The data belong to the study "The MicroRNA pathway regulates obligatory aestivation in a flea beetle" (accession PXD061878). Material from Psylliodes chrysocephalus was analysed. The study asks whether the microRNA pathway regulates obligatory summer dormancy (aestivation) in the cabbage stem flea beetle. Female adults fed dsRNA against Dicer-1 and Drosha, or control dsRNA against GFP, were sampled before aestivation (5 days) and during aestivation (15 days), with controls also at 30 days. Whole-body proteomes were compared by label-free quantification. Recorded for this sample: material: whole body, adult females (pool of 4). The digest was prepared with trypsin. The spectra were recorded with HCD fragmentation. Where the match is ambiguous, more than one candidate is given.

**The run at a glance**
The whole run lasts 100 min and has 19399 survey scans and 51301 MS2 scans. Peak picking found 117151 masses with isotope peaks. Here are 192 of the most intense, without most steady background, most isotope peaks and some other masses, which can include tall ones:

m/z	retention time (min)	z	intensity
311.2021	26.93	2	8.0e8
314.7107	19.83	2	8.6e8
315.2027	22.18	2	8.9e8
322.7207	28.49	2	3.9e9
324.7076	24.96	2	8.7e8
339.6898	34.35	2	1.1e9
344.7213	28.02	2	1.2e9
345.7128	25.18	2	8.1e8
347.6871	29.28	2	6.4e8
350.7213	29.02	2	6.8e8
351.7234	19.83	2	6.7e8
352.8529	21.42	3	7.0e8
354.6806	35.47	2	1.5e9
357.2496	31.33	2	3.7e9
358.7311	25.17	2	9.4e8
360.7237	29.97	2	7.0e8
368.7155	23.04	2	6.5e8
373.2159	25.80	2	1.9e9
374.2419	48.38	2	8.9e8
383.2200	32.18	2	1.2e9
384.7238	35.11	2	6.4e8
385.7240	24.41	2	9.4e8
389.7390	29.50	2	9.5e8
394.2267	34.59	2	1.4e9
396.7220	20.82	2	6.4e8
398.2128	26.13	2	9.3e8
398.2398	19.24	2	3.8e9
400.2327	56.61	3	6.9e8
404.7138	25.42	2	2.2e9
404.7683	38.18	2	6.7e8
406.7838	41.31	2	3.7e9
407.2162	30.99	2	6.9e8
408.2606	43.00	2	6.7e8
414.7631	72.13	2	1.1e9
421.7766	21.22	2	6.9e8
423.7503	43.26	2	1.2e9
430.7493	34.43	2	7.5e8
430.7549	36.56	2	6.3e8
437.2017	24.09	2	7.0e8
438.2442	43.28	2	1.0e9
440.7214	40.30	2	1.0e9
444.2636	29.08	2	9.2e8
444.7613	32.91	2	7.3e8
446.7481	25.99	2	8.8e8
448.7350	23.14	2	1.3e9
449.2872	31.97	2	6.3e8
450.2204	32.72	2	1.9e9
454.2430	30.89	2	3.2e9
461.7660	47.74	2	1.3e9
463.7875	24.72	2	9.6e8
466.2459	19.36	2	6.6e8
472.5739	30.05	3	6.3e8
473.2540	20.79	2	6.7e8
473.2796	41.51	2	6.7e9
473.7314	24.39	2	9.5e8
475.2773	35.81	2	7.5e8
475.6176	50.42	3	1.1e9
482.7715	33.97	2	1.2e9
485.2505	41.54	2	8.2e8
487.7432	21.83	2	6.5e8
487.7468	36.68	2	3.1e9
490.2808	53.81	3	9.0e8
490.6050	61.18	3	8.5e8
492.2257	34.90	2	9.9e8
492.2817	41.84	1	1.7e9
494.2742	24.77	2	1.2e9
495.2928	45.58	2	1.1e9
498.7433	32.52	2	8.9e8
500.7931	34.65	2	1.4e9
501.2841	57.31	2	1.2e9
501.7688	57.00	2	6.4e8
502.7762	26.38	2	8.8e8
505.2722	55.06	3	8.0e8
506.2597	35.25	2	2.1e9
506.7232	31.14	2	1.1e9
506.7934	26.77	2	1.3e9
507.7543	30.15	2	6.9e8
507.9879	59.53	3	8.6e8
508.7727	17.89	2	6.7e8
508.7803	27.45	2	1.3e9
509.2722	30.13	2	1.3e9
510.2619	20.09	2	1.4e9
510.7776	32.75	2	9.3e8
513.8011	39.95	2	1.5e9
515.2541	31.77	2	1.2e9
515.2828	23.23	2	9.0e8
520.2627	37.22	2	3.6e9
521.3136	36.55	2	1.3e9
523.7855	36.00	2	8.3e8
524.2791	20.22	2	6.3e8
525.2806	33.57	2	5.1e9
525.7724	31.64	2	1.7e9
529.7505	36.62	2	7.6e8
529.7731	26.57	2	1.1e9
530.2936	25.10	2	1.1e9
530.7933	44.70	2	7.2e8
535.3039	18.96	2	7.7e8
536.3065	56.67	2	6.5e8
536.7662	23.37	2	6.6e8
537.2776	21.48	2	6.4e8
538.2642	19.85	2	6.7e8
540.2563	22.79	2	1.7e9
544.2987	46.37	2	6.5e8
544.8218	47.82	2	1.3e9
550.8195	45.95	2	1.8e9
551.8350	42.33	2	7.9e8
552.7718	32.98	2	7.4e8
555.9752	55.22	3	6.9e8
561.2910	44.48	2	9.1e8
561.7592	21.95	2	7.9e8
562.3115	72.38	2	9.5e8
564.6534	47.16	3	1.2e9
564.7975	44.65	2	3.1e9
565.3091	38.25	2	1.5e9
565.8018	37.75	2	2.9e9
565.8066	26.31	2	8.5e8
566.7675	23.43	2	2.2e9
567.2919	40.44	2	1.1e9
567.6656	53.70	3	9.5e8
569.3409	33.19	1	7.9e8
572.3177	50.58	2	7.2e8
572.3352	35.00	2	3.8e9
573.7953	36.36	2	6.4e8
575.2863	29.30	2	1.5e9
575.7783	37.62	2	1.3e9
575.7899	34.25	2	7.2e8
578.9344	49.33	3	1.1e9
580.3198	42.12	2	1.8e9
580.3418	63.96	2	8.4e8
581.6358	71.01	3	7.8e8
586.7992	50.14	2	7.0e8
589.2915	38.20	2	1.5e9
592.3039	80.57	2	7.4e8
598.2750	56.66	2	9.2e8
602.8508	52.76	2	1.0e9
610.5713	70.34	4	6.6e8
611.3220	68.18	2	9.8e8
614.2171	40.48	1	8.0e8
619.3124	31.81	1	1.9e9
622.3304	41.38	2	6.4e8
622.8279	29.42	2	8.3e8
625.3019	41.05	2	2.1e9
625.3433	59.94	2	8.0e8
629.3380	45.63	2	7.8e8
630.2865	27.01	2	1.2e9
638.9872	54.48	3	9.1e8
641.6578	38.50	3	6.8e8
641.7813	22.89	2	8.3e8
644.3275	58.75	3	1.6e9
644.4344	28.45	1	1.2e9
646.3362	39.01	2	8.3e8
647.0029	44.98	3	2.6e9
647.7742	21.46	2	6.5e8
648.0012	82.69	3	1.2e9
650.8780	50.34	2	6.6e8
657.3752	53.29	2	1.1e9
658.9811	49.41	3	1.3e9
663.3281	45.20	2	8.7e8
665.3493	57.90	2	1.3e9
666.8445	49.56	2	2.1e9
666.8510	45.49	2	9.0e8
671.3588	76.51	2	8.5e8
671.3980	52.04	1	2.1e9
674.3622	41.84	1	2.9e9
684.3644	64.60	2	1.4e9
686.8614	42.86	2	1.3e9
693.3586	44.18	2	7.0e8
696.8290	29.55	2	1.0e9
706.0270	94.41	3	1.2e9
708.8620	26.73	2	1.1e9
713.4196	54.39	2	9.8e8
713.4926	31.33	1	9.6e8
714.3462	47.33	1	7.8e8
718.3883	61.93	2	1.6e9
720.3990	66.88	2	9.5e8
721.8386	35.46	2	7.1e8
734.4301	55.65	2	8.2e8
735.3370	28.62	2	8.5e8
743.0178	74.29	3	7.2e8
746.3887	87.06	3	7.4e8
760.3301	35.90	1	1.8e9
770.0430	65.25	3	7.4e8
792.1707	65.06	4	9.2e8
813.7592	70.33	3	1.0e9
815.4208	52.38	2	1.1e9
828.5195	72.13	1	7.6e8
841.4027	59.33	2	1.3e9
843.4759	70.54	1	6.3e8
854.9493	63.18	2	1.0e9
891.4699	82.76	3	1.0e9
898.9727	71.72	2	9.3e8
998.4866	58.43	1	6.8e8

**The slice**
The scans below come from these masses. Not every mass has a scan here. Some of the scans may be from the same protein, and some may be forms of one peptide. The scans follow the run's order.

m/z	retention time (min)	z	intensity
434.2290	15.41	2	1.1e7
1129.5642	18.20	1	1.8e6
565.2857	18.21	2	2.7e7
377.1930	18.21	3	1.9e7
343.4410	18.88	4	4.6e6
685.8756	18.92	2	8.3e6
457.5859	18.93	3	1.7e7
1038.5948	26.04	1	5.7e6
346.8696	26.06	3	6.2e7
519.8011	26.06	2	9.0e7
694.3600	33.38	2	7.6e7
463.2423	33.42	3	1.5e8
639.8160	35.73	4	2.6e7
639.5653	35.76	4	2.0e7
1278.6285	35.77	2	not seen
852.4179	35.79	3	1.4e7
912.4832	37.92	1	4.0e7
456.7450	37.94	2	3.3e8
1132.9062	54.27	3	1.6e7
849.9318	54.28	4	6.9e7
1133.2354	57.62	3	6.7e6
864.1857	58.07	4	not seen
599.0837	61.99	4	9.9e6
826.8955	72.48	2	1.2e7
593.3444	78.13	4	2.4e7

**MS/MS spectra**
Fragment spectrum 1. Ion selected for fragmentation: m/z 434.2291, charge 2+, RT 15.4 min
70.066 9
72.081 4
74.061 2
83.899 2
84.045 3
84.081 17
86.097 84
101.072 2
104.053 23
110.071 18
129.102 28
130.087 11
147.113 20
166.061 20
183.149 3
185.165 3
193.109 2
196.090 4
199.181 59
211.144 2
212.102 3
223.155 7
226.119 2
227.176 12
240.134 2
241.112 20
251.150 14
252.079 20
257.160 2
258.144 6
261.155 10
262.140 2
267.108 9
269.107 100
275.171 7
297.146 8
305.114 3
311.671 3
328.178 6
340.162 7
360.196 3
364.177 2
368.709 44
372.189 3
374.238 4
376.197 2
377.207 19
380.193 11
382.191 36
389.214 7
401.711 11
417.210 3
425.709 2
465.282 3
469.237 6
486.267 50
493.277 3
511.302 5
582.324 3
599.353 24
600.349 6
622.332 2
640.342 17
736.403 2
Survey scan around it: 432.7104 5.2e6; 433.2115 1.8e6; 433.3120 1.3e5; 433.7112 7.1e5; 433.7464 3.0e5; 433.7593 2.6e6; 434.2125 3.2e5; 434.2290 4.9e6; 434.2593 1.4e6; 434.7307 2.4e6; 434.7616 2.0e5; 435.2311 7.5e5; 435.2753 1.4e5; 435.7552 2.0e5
Peak labels:
| m/z | ion |
|---|---|
| 147.113 | y1 |
| 275.171 | y2 |
| 389.214 | y3 |
| 486.267 | y4 |
| 599.353 | y5 |
| 736.403 | y6 |
| 368.709 | y6(2+) |
| 269.107 | b2 |
| 382.191 | b3 |
| 297.146 | b5(2+) |
| 129.102 | y1-18 |
| 130.087 | y1-17 |
| 257.160 | y2-18 |
| 258.144 | y2-17 |
| 372.189 | y3-17 |
| 469.237 | y4-17 |
| 582.324 | y5-17 |
| 360.196 | y6-17(2+) |
| 364.177 | b3-18 |
| 241.112 | a2 |
| 183.149 | int(LP-28) |
| 211.144 | int(LP) |
| 212.102 | int(PN) |
| 223.155 | int(HL-28) |
| 251.150 | int(HL) |
| 340.162 | int(PNQ) |
| 70.066 | Imm-P |
| 84.045 | Imm-Q-17 |
| 84.081 | Imm-K-17 |
| 86.097 | Imm-L/I |
| 101.072 | Imm-Q |
| 104.053 | Imm-M |
| 110.071 | Imm-H |
Interpretation: MHLPNQK
P(correct): 0.99

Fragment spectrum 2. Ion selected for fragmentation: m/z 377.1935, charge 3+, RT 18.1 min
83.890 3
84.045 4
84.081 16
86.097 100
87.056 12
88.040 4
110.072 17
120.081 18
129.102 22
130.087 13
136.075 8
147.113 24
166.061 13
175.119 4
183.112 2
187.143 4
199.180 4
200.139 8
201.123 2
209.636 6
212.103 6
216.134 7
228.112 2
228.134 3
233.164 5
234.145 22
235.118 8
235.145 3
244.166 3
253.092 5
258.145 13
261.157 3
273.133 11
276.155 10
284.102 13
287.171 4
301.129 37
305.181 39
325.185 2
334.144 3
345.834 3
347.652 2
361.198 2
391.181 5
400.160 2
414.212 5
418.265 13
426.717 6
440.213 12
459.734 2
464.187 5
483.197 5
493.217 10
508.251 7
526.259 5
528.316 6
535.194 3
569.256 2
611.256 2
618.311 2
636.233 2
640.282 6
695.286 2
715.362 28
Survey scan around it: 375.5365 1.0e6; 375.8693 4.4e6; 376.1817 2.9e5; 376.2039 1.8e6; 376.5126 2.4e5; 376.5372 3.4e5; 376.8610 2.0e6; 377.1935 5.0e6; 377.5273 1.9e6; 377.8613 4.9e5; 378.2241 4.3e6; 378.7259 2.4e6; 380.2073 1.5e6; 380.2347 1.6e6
Peak labels:
| m/z | ion |
|---|---|
| 147.113 | y1 |
| 234.145 | y2 |
| 305.181 | y3 |
| 418.265 | y4 |
| 209.636 | y4(2+) |
| 459.734 | y8(2+) |
| 212.103 | b2 |
| 464.187 | b4 |
| 611.256 | b5 |
| 129.102 | y1-18 |
| 130.087 | y1-17 |
| 216.134 | y2-18 |
| 287.171 | y3-18 |
| 201.123 | y4-17(2+) |
| 325.185 | y6-17(2+) |
| 347.652 | b6-18(2+) |
| 87.056 | a1 |
| 235.118 | int(PH) |
| 253.092 | int(HD) |
| 400.160 | int(HDF) |
| 84.081 | Imm-K-17 |
| 86.097 | Imm-L/I |
| 88.040 | Imm-D |
| 110.072 | Imm-H |
| 120.081 | Imm-F |
Interpretation: NPHDFTIASK
P(correct): 0.99

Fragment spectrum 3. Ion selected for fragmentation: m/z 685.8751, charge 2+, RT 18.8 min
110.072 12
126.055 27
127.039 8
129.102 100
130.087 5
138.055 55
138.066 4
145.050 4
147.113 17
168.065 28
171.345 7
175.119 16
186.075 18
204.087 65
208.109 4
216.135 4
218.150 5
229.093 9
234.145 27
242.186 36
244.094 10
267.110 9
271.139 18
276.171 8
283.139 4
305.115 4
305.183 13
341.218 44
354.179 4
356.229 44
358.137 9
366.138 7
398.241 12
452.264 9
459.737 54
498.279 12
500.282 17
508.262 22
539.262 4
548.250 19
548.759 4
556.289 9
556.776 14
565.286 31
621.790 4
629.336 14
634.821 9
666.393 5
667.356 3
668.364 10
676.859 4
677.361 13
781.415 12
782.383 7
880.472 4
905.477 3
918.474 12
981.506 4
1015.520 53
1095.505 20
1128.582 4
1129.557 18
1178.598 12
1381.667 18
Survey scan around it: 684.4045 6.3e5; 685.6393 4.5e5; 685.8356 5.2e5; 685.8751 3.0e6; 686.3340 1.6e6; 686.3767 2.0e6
Against scan 2, the neutral mass is about 241.18 Da heavier. The peaks in common include that scan's y1, y2, y3 and y8(2+).
Peak labels:
| m/z | ion |
|---|---|
| 147.113 | y1 |
| 234.145 | y2 |
| 305.183 | y3 |
| 666.393 | y6 |
| 781.415 | y7 |
| 918.474 | y8 |
| 459.737 | y8(2+) |
| 1015.520 | y9 |
| 508.262 | y9(2+) |
| 1129.557 | y10 |
| 565.286 | y10(2+) |
| 629.336 | y11(2+) |
| 242.186 | b2 |
| 356.229 | b3 |
| 129.102 | y1-18 |
| 130.087 | y1-17 |
| 216.135 | y2-18 |
| 556.289 | y10-18(2+) |
| 556.776 | y10-17(2+) |
| 676.859 | precursor-18(2+) |
| 677.361 | precursor-17(2+) |
| 110.072 | Imm-H |
Interpretation: LKNPHDFTIASK
P(correct): 0.99

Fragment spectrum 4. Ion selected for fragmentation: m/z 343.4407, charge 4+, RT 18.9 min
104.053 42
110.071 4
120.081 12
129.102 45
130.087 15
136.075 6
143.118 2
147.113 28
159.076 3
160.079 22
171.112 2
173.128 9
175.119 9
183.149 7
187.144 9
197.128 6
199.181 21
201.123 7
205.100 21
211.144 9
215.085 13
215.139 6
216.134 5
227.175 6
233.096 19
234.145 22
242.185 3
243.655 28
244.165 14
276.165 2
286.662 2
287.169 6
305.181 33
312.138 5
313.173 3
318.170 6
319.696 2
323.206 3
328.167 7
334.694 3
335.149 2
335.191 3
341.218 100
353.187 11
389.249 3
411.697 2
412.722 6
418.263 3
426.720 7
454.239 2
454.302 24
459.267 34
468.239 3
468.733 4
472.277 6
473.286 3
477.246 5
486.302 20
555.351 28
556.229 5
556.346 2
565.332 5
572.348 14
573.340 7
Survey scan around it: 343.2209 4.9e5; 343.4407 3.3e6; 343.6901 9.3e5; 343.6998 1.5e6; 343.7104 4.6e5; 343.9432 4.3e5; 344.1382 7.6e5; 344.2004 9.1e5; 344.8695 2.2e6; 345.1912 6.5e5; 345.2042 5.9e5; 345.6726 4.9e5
The same neutral mass as scan 3, at another charge and at about the same time. Shared peaks include that scan's b2, y1, y2 and y3.
Peak labels:
| m/z | ion |
|---|---|
| 147.113 | y1 |
| 234.145 | y2 |
| 305.181 | y3 |
| 418.263 | y4 |
| 242.185 | b2 |
| 353.187 | b6(2+) |
| 426.720 | b7(2+) |
| 477.246 | b8(2+) |
| 129.102 | y1-18 |
| 130.087 | y1-17 |
| 216.134 | y2-18 |
| 287.169 | y3-18 |
| 201.123 | y4-17(2+) |
| 468.239 | b8-18(2+) |
| 468.733 | b8-17(2+) |
| 110.071 | Imm-H |
| 120.081 | Imm-F |
Interpretation: LKNPHDFTIASK
P(correct): 0.99

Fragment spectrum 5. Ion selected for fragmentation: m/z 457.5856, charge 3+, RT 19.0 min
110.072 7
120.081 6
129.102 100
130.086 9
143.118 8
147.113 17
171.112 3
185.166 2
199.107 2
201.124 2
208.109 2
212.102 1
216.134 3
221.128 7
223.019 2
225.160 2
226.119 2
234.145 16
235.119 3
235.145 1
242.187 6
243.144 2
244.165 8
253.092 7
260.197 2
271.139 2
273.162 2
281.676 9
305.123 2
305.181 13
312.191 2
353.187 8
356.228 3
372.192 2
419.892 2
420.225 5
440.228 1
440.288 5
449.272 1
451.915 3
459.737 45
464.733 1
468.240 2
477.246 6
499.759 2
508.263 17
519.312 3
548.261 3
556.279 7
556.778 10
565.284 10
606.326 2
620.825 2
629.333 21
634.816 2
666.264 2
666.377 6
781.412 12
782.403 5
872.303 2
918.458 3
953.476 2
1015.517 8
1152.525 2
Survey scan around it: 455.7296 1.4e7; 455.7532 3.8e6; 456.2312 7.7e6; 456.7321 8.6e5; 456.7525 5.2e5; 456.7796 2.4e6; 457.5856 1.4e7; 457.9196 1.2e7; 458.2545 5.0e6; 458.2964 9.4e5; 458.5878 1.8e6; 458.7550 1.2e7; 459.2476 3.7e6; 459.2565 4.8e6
The same neutral mass as scan 3, in a different charge state and at about the same time. Recurring here: scan 3's y6, y7, y8, y8(2+), y9, y9(2+), y10(2+) and y11(2+).
Peak labels:
| m/z | ion |
|---|---|
| 147.113 | y1 |
| 234.145 | y2 |
| 305.181 | y3 |
| 519.312 | y5 |
| 666.377 | y6 |
| 781.412 | y7 |
| 918.458 | y8 |
| 459.737 | y8(2+) |
| 1015.517 | y9 |
| 508.263 | y9(2+) |
| 565.284 | y10(2+) |
| 629.333 | y11(2+) |
| 419.892 | y11(3+) |
| 242.187 | b2 |
| 356.228 | b3 |
| 353.187 | b6(2+) |
| 953.476 | b8 |
| 477.246 | b8(2+) |
| 129.102 | y1-18 |
| 130.086 | y1-17 |
| 216.134 | y2-18 |
| 201.124 | y4-17(2+) |
| 556.279 | y10-18(2+) |
| 620.825 | y11-17(2+) |
| 225.160 | b2-17 |
| 468.240 | b8-18(2+) |
| 451.915 | precursor-17(3+) |
| 212.102 | int(NP) |
| 235.119 | int(PH) |
| 243.144 | int(KN) |
| 253.092 | int(HD) |
| 110.072 | Imm-H |
| 120.081 | Imm-F |
| 556.778 | y10-18(2+) iso1 |
Interpretation: LKNPHDFTIASK
P(correct): 0.99

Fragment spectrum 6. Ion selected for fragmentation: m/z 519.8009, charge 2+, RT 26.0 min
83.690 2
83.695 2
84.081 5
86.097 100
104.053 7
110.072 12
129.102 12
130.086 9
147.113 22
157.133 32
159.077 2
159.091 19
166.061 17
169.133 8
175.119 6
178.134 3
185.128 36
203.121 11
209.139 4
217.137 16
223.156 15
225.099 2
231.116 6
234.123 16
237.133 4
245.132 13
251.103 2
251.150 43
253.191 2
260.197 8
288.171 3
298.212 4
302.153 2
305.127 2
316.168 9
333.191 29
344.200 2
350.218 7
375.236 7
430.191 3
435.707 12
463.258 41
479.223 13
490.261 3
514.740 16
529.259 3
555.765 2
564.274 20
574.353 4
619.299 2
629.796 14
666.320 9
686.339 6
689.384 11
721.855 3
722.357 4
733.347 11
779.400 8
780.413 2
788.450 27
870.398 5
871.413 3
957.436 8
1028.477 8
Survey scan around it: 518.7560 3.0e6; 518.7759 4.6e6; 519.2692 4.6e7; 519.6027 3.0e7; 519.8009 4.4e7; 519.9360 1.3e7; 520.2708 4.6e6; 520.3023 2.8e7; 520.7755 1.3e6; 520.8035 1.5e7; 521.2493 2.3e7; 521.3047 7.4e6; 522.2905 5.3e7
Peak labels:
| m/z | ion |
|---|---|
| 147.113 | y1 |
| 260.197 | y2 |
| 574.353 | y5 |
| 689.384 | y6 |
| 788.450 | y7 |
| 463.258 | y8(2+) |
| 251.150 | b2 |
| 350.218 | b3 |
| 666.320 | b6 |
| 779.400 | b7 |
| 129.102 | y1-18 |
| 130.086 | y1-17 |
| 223.156 | a2 |
| 209.139 | int(HV-28) |
| 237.133 | int(HV) |
| 430.191 | int(DSNL) |
| 84.081 | Imm-K-17 |
| 86.097 | Imm-L/I |
| 110.072 | Imm-H |
Interpretation: LHVDSNLLK
P(correct): 0.99
Another precursor seems to contribute: IAIMVASHNEDTVR (3+, m/z 519.27): y1 175.119, b2 185.128, b3 298.212, y3 375.236, y4 490.261, y6 733.347, y8 957.436, y9 1028.477

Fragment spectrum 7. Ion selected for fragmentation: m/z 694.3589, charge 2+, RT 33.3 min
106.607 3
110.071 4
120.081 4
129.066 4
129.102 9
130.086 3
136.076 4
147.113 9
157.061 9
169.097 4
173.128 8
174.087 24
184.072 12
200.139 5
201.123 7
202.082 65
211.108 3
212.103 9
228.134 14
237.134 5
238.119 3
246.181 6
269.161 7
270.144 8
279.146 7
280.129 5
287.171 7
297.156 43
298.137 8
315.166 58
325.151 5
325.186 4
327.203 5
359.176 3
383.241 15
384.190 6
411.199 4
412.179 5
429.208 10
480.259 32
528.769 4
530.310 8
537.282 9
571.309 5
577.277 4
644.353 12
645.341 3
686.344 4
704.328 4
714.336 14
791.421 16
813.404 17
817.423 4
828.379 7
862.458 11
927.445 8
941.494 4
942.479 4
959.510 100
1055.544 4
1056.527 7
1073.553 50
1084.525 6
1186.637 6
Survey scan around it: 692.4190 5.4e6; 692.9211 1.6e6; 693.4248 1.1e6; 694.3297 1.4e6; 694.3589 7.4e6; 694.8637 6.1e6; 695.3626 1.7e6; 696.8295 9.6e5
Peak labels:
| m/z | ion |
|---|---|
| 147.113 | y1 |
| 246.181 | y2 |
| 383.241 | y3 |
| 530.310 | y4 |
| 644.353 | y5 |
| 791.421 | y6 |
| 862.458 | y7 |
| 959.510 | y8 |
| 480.259 | y8(2+) |
| 1073.553 | y9 |
| 537.282 | y9(2+) |
| 1186.637 | y10 |
| 202.082 | b2 |
| 315.166 | b3 |
| 429.208 | b4 |
| 129.102 | y1-18 |
| 130.086 | y1-17 |
| 942.479 | y8-17 |
| 1056.527 | y9-17 |
| 528.769 | y9-17(2+) |
| 184.072 | b2-18 |
| 297.156 | b3-18 |
| 298.137 | b3-17 |
| 411.199 | b4-18 |
| 412.179 | b4-17 |
| 174.087 | a2 |
| 287.171 | a3 |
| 169.097 | int(PA) |
| 173.128 | int(SI-28) |
| 200.139 | int(IN-28) |
| 201.123 | int(SI) |
| 212.103 | int(NP) |
| 228.134 | int(IN) |
| 237.134 | int(HV) |
| 325.186 | int(INP) |
| 577.277 | int(PAFNF) |
| 714.336 | int(PAFNFH) |
| 110.071 | Imm-H |
| 120.081 | Imm-F |
Interpretation: NSINPAFNFHVK
P(correct): 0.99

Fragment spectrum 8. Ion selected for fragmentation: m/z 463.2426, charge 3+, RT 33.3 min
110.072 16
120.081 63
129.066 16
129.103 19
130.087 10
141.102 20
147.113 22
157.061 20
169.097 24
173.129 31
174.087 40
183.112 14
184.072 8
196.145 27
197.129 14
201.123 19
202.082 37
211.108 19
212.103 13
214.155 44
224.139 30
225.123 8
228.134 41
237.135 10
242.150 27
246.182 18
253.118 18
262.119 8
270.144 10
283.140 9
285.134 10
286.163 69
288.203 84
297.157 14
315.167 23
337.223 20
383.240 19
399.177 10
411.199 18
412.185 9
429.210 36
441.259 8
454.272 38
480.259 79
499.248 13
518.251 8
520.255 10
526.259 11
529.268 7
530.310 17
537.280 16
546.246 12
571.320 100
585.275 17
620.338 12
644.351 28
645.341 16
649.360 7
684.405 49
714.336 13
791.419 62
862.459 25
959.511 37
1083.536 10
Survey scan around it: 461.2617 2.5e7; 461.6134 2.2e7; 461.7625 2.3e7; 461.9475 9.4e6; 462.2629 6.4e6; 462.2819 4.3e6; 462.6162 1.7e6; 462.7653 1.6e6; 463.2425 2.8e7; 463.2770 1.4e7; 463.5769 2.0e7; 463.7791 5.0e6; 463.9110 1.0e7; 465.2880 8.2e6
The same neutral mass as scan 7, at another charge and at about the same time. Recurring here: scan 7's y3, y4, y5, y6, y7, y8, y8(2+) and y9(2+).
Peak labels:
| m/z | ion |
|---|---|
| 147.113 | y1 |
| 246.182 | y2 |
| 383.240 | y3 |
| 530.310 | y4 |
| 644.351 | y5 |
| 791.419 | y6 |
| 862.459 | y7 |
| 959.511 | y8 |
| 480.259 | y8(2+) |
| 537.280 | y9(2+) |
| 202.082 | b2 |
| 315.167 | b3 |
| 429.210 | b4 |
| 526.259 | b5 |
| 129.103 | y1-18 |
| 130.087 | y1-17 |
| 184.072 | b2-18 |
| 297.157 | b3-18 |
| 411.199 | b4-18 |
| 412.185 | b4-17 |
| 174.087 | a2 |
| 283.140 | int(NPA) |
| 399.177 | int(NFH) |
| 546.246 | int(FNFH) |
| 714.336 | int(PAFNFH) |
| 110.072 | Imm-H |
| 120.081 | Imm-F |
Interpretation: NSINPAFNFHVK
P(correct): 0.99

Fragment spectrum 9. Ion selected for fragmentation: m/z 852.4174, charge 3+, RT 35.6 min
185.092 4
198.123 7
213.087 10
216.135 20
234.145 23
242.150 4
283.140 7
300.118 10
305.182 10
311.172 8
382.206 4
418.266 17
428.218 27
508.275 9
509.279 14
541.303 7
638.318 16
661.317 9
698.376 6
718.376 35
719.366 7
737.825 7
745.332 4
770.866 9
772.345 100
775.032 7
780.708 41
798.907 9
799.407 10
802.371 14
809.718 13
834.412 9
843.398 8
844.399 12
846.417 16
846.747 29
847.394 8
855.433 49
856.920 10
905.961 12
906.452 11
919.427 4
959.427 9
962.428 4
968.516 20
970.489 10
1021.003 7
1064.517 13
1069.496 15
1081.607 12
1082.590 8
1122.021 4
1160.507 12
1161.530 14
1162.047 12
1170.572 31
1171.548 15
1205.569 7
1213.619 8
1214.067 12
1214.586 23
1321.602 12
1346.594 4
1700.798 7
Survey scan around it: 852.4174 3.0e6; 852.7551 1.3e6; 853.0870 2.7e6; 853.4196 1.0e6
Peak labels:
| m/z | ion |
|---|---|
| 234.145 | y2 |
| 305.182 | y3 |
| 418.266 | y4 |
| 718.376 | y7 |
| 855.433 | y8 |
| 968.516 | y9 |
| 1081.607 | y10 |
| 541.303 | y10(2+) |
| 698.376 | y12(2+) |
| 798.907 | y14(2+) |
| 905.961 | y16(2+) |
| 970.489 | y17(2+) |
| 1021.003 | y18(2+) |
| 1064.517 | y19(2+) |
| 1122.021 | y20(2+) |
| 1170.572 | y21(2+) |
| 780.708 | y21(3+) |
| 1214.067 | y22(2+) |
| 809.718 | y22(3+) |
| 216.135 | b2 |
| 428.218 | b4 |
| 745.332 | b7 |
| 844.399 | b8 |
| 959.427 | b9 |
| 1160.507 | b11 |
| 1346.594 | b12 |
| 737.825 | b13(2+) |
| 1700.798 | b15 |
| 919.427 | b16(2+) |
| 1069.496 | b19(2+) |
| 1162.047 | y21-17(2+) |
| 1205.569 | y22-17(2+) |
| 198.123 | b2-18 |
| 846.417 | precursor-18(3+) |
| 846.747 | precursor-17(3+) |
| 185.092 | int(SP) |
| 213.087 | int(PD) |
| 242.150 | int(QL) |
| 300.118 | int(SPD) |
| 799.407 | y14(2+) iso1 |
Interpretation: KSPDSTEVDSNWQLIHGQDLASK
P(correct): 0.99

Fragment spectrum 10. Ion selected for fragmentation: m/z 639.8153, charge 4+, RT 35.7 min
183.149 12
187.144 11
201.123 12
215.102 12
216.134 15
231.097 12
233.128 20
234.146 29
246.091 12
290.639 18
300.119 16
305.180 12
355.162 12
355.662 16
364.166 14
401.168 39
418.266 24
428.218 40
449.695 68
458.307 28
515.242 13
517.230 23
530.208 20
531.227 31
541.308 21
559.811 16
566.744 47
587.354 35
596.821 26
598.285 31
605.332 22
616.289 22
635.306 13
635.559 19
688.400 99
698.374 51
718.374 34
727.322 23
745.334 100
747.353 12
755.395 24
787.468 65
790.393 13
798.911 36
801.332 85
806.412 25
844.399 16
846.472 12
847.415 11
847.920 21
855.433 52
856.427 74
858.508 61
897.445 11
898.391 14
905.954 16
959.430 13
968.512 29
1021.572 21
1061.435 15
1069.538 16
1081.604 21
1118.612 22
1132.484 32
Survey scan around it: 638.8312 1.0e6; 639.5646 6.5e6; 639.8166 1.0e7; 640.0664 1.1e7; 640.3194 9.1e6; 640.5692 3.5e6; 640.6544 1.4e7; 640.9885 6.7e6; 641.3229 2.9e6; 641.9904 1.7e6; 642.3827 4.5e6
Peak labels:
| m/z | ion |
|---|---|
| 234.146 | y2 |
| 305.180 | y3 |
| 418.266 | y4 |
| 718.374 | y7 |
| 855.433 | y8 |
| 968.512 | y9 |
| 1081.604 | y10 |
| 541.308 | y10(2+) |
| 605.332 | y11(2+) |
| 698.374 | y12(2+) |
| 755.395 | y13(2+) |
| 798.911 | y14(2+) |
| 856.427 | y15(2+) |
| 905.954 | y16(2+) |
| 216.134 | b2 |
| 428.218 | b4 |
| 515.242 | b5 |
| 616.289 | b6 |
| 745.334 | b7 |
| 844.399 | b8 |
| 959.430 | b9 |
| 201.123 | y4-17(2+) |
| 596.821 | y11-17(2+) |
| 790.393 | y14-17(2+) |
| 847.415 | y15-18(2+) |
| 847.920 | y15-17(2+) |
| 897.445 | y16-17(2+) |
| 598.285 | b6-18 |
| 727.322 | b7-18 |
| 364.166 | b7-18(2+) |
| 635.306 | precursor-17(4+) |
| 215.102 | int(VD) |
| 231.097 | int(TE) |
| 300.119 | int(SPD) |
| 401.168 | int(PDST) |
| 530.208 | int(PDSTE) |
| 635.559 | precursor-17(4+) iso1 |
Interpretation: KSPDSTEVDSNWQLIHGQDLASK with an M+1 precursor
P(correct): 0.99

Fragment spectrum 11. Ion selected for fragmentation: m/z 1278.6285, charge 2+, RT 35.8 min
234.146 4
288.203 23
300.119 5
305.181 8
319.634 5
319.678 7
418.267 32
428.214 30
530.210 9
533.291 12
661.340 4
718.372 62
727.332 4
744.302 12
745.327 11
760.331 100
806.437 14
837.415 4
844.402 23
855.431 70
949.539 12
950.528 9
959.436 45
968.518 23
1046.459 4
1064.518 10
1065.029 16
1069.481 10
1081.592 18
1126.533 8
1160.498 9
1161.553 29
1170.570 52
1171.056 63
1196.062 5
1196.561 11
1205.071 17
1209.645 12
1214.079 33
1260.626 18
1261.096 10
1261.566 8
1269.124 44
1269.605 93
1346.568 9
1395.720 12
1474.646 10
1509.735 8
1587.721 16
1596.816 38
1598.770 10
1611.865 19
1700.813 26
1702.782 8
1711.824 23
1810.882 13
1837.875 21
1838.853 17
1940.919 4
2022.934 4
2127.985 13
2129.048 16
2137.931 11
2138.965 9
Peak labels:
| m/z | ion |
|---|---|
| 234.146 | y2 |
| 305.181 | y3 |
| 418.267 | y4 |
| 533.291 | y5 |
| 661.340 | y6 |
| 718.372 | y7 |
| 855.431 | y8 |
| 968.518 | y9 |
| 1081.592 | y10 |
| 1209.645 | y11 |
| 1395.720 | y12 |
| 1596.816 | y14 |
| 1711.824 | y15 |
| 1810.882 | y16 |
| 1064.518 | y19(2+) |
| 1170.570 | y21(2+) |
| 1214.079 | y22(2+) |
| 428.214 | b4 |
| 745.327 | b7 |
| 844.402 | b8 |
| 959.436 | b9 |
| 1046.459 | b10 |
| 1160.498 | b11 |
| 1346.568 | b12 |
| 1474.646 | b13 |
| 1587.721 | b14 |
| 1700.813 | b15 |
| 1837.875 | b16 |
| 2022.934 | b18 |
| 1069.481 | b19(2+) |
| 1161.553 | b21(2+) |
| 1205.071 | b22(2+) |
| 837.415 | y8-18 |
| 727.332 | b7-18 |
| 1196.062 | b22-18(2+) |
| 1196.561 | b22-17(2+) |
| 1269.124 | precursor-18(2+) |
| 1269.605 | precursor-17(2+) |
| 300.119 | int(SPD) |
| 530.210 | int(PDSTE) |
| 1065.029 | y19(2+) iso1 |
Interpretation: KSPDSTEVDSNWQLIHGQDLASK with an M+1 precursor
P(correct): 0.99

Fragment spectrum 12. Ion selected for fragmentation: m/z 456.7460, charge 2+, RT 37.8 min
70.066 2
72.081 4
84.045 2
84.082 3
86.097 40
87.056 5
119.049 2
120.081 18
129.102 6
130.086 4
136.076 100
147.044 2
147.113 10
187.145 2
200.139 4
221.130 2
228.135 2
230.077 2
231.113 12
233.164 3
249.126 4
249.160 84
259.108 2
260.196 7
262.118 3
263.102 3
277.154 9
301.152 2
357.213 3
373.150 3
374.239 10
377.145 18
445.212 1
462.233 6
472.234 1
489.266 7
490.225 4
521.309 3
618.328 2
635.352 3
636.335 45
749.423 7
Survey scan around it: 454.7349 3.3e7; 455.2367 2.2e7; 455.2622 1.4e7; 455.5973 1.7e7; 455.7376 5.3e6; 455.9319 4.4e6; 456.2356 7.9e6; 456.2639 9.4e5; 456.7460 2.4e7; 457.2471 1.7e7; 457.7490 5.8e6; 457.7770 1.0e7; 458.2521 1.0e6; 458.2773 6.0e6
Peak labels:
| m/z | ion |
|---|---|
| 147.113 | y1 |
| 260.196 | y2 |
| 374.239 | y3 |
| 489.266 | y4 |
| 636.335 | y5 |
| 749.423 | y6 |
| 277.154 | b2 |
| 129.102 | y1-18 |
| 130.086 | y1-17 |
| 357.213 | y3-17 |
| 618.328 | y5-18 |
| 249.160 | a2 |
| 200.139 | int(NI-28) |
| 228.135 | int(NI) |
| 230.077 | int(DN) |
| 263.102 | int(FD) |
| 377.145 | int(FDN) |
| 490.225 | int(IFDN) |
| 84.082 | Imm-K-17 |
| 86.097 | Imm-L/I |
| 87.056 | Imm-N |
| 120.081 | Imm-F |
| 136.076 | Imm-Y |
Interpretation: YIFDNIK
P(correct): 0.99

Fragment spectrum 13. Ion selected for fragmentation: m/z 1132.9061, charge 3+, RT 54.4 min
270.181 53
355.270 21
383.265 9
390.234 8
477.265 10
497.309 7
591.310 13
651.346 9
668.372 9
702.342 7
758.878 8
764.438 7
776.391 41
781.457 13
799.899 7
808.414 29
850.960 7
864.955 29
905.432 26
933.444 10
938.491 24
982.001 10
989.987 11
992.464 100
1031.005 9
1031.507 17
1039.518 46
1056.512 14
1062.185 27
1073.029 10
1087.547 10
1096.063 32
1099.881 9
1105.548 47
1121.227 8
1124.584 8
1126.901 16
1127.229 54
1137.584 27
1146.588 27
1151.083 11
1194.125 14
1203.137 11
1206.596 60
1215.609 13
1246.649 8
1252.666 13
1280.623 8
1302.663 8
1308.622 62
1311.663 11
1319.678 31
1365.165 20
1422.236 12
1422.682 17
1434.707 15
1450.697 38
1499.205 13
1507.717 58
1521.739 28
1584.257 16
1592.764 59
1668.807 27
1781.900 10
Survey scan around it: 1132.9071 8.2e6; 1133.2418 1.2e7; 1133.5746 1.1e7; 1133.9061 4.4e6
Peak labels:
| m/z | ion |
|---|---|
| 390.234 | y4 |
| 477.265 | y5 |
| 591.310 | y6 |
| 776.391 | y8 |
| 905.432 | y9 |
| 992.464 | y10 |
| 1105.548 | y11 |
| 1206.596 | y12 |
| 1319.678 | y13 |
| 1434.707 | y14 |
| 1521.739 | y15 |
| 1668.807 | y16 |
| 1781.900 | y17 |
| 1073.029 | y20(2+) |
| 1151.083 | y21(2+) |
| 1215.609 | y22(2+) |
| 1308.622 | y24(2+) |
| 1365.165 | y25(2+) |
| 1450.697 | y27(2+) |
| 1507.717 | y28(2+) |
| 1062.185 | y30(3+) |
| 1099.881 | y31(3+) |
| 270.181 | b3 |
| 383.265 | b4 |
| 497.309 | b5 |
| 668.372 | b7 |
| 781.457 | b8 |
| 1252.666 | b12 |
| 808.414 | b15(2+) |
| 864.955 | b16(2+) |
| 938.491 | b17(2+) |
| 982.001 | b18(2+) |
| 1039.518 | b19(2+) |
| 1096.063 | b20(2+) |
| 1146.588 | b21(2+) |
| 1203.137 | b22(2+) |
| 1246.649 | b23(2+) |
| 702.342 | y7-17 |
| 1087.547 | y11-18 |
| 1302.663 | y13-17 |
| 1499.205 | y28-17(2+) |
| 1584.257 | y30-17(2+) |
| 651.346 | b7-17 |
| 764.438 | b8-17 |
| 799.899 | b15-17(2+) |
| 1031.005 | b19-17(2+) |
| 1137.584 | b21-18(2+) |
| 1194.125 | b22-18(2+) |
| 355.270 | a4 |
| 1126.901 | precursor-18(3+) |
| 1127.229 | precursor-17(3+) |
| 1031.507 | b19-17(2+) iso1 |
Interpretation: VIGLNGNIGEERPHEIFSDLTISEGQNSGSVK
P(correct): 0.99

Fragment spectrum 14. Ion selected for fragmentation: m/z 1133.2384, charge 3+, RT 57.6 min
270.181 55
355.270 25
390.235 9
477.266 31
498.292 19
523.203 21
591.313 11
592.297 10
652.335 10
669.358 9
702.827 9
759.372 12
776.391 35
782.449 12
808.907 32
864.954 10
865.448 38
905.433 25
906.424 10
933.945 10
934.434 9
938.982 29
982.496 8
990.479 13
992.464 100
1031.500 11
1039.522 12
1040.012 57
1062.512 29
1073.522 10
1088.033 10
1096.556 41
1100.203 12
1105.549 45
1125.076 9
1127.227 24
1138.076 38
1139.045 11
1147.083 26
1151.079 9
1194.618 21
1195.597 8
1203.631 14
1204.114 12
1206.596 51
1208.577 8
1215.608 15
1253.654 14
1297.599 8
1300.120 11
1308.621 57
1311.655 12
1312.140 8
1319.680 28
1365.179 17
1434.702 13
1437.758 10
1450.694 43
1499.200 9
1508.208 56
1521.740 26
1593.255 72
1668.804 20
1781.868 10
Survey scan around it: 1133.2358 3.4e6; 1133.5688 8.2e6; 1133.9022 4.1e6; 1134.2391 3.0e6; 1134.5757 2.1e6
Against scan 13, this peptide measures about 1.00 Da heavier. Recurring here: scan 13's y14, y15, y16, y21(2+), y22(2+), y24(2+), y25(2+) and y27(2+). Moved by the same mass, divided by the ion's charge: scan 13's b7 to 669.358, b8 to 782.449, b12 to 1253.654, b15(2+) to 808.907, b16(2+) to 865.448.
Peak labels:
| m/z | ion |
|---|---|
| 390.235 | y4 |
| 477.266 | y5 |
| 591.313 | y6 |
| 776.391 | y8 |
| 905.433 | y9 |
| 992.464 | y10 |
| 1105.549 | y11 |
| 1206.596 | y12 |
| 1319.680 | y13 |
| 1434.702 | y14 |
| 1521.740 | y15 |
| 1668.804 | y16 |
| 1151.079 | y21(2+) |
| 1215.608 | y22(2+) |
| 1308.621 | y24(2+) |
| 1365.179 | y25(2+) |
| 1450.694 | y27(2+) |
| 1508.208 | y28(2+) |
| 1062.512 | y30(3+) |
| 270.181 | b3 |
| 498.292 | b5 |
| 669.358 | b7 |
| 782.449 | b8 |
| 1253.654 | b12 |
| 808.907 | b15(2+) |
| 865.448 | b16(2+) |
| 938.982 | b17(2+) |
| 982.496 | b18(2+) |
| 1040.012 | b19(2+) |
| 1096.556 | b20(2+) |
| 1147.083 | b21(2+) |
| 1203.631 | b22(2+) |
| 1311.655 | b24(2+) |
| 1300.120 | y24-17(2+) |
| 1499.200 | y28-18(2+) |
| 652.335 | b7-17 |
| 1031.500 | b19-17(2+) |
| 1088.033 | b20-17(2+) |
| 1138.076 | b21-18(2+) |
| 1194.618 | b22-18(2+) |
| 1127.227 | precursor-18(3+) |
Interpretation: VIGLN(deam)GNIGEERPHEIFSDLTISEGQNSGSVK
P(correct): 0.99

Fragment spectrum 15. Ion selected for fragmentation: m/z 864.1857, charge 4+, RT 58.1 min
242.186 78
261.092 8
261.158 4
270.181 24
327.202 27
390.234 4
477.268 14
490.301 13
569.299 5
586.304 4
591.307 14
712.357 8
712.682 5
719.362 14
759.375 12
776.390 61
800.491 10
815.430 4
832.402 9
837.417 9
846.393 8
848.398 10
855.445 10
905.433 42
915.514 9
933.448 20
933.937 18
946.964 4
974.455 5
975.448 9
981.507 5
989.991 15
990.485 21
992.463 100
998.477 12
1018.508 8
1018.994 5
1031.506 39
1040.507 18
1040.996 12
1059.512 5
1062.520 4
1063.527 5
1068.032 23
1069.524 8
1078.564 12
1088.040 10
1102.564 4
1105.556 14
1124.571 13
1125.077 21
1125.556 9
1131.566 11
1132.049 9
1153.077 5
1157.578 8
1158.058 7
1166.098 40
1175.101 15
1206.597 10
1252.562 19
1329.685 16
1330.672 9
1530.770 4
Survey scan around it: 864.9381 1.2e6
Peak labels:
| m/z | ion |
|---|---|
| 390.234 | y4 |
| 477.268 | y5 |
| 591.307 | y6 |
| 719.362 | y7 |
| 776.390 | y8 |
| 905.433 | y9 |
| 992.463 | y10 |
| 1105.556 | y11 |
| 1206.597 | y12 |
| 270.181 | b2 |
| 327.202 | b3 |
| 1068.032 | b19(2+) |
| 712.357 | b19(3+) |
| 1124.571 | b20(2+) |
| 1175.101 | b21(2+) |
| 974.455 | y10-18 |
| 975.448 | y10-17 |
| 946.964 | y18-18(2+) |
| 1059.512 | b19-17(2+) |
| 1166.098 | b21-18(2+) |
| 1330.672 | b24-18(2+) |
| 242.186 | a2 |
| 261.158 | int(IF) |
| 1125.077 | b20(2+) iso1 |
Interpretation: (cam)-VIGLNGNIGEERPHEIFSDLTISEGQNSGSVK
P(correct): 0.35
Next best: none of these (prob. 0.65)

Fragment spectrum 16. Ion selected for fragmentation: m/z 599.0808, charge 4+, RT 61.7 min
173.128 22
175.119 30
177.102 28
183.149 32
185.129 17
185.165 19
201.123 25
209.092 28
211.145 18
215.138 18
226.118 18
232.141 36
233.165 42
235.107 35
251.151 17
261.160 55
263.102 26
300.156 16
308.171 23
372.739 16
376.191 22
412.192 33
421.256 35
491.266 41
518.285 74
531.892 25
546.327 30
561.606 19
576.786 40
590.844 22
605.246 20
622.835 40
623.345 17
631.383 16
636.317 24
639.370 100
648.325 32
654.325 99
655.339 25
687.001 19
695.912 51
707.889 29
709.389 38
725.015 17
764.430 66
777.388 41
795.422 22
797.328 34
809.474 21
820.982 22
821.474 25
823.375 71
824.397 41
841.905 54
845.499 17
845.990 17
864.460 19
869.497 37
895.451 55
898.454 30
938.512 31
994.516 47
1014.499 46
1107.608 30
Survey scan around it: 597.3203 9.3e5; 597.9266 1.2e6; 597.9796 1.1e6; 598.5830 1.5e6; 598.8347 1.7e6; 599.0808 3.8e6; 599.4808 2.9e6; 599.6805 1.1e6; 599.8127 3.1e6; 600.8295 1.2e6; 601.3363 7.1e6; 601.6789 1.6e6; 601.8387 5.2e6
Peak labels:
| m/z | ion |
|---|---|
| 546.327 | y5 |
| 709.389 | y6 |
| 895.451 | y8 |
| 994.516 | y9 |
| 1107.608 | y10 |
| 622.835 | y11(2+) |
| 707.889 | y13(2+) |
| 764.430 | y14(2+) |
| 820.982 | y15(2+) |
| 869.497 | y16(2+) |
| 491.266 | b4 |
| 654.325 | b5 |
| 376.191 | b6(2+) |
| 864.460 | b7 |
| 226.118 | b2-17 |
| 636.317 | b5-18 |
| 308.171 | int(GIH) |
| 421.256 | int(LGIH) |
Interpretation: NKFTYPLLGIHLVADYGQTLK with an M+2 precursor
P(correct): 0.99

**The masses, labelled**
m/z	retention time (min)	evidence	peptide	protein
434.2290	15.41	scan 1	MHLPNQK	Apolipophorin (A0A9P0CET2)
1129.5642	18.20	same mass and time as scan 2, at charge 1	NPHDFTIASK	Apolipophorin (A0A9P0CET2)
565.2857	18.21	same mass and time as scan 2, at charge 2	NPHDFTIASK	Apolipophorin (A0A9P0CET2)
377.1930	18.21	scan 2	NPHDFTIASK	Apolipophorin (A0A9P0CET2)
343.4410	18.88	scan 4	LKNPHDFTIASK	Apolipophorin (A0A9P0CET2)
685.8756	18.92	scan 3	LKNPHDFTIASK	Apolipophorin (A0A9P0CET2)
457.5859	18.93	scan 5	LKNPHDFTIASK	Apolipophorin (A0A9P0CET2)
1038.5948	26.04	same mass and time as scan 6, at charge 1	LHVDSNLLK	Apolipophorin (A0A9P0CET2)
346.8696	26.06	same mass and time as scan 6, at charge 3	LHVDSNLLK	Apolipophorin (A0A9P0CET2)
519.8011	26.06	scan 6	LHVDSNLLK	Apolipophorin (A0A9P0CET2)
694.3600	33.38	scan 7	NSINPAFNFHVK	Apolipophorin (A0A9P0CET2)
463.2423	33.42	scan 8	NSINPAFNFHVK	Apolipophorin (A0A9P0CET2)
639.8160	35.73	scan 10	KSPDSTEVDSNWQLIHGQDLASK with an M+1 precursor	Apolipophorin (A0A9P0CET2)
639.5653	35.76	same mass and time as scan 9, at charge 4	KSPDSTEVDSNWQLIHGQDLASK	Apolipophorin (A0A9P0CET2)
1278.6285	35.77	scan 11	KSPDSTEVDSNWQLIHGQDLASK with an M+1 precursor	Apolipophorin (A0A9P0CET2)
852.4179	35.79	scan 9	KSPDSTEVDSNWQLIHGQDLASK	Apolipophorin (A0A9P0CET2)
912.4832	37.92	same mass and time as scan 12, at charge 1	YIFDNIK	Apolipophorin (A0A9P0CET2)
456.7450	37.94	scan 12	YIFDNIK	Apolipophorin (A0A9P0CET2)
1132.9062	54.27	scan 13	VIGLNGNIGEERPHEIFSDLTISEGQNSGSVK	Apolipophorin (A0A9P0CET2)
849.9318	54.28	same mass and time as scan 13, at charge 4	VIGLNGNIGEERPHEIFSDLTISEGQNSGSVK	Apolipophorin (A0A9P0CET2)
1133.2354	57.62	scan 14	VIGLN(deam)GNIGEERPHEIFSDLTISEGQNSGSVK	Apolipophorin (A0A9P0CET2)
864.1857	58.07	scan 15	(cam)-VIGLNGNIGEERPHEIFSDLTISEGQNSGSVK (only a guess)	Apolipophorin (A0A9P0CET2), if the peptide is right
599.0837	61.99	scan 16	NKFTYPLLGIHLVADYGQTLK with an M+2 precursor	Apolipophorin (A0A9P0CET2)
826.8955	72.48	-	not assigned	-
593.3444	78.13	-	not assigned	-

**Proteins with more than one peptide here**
- Scans 1, 2, 3, 4, 5, 6, 7, 8, 9, 10, 11, 12, 13, 14 and 16: 9 peptides of Apolipophorin (PSYICH_LOCUS3168, A0A9P0CET2). These scans cover residues 1125-1170, 1173-1181, 1188-1199, 1204-1226 and 1240-1272 of its 3356 residues. Scan 15 may belong here too.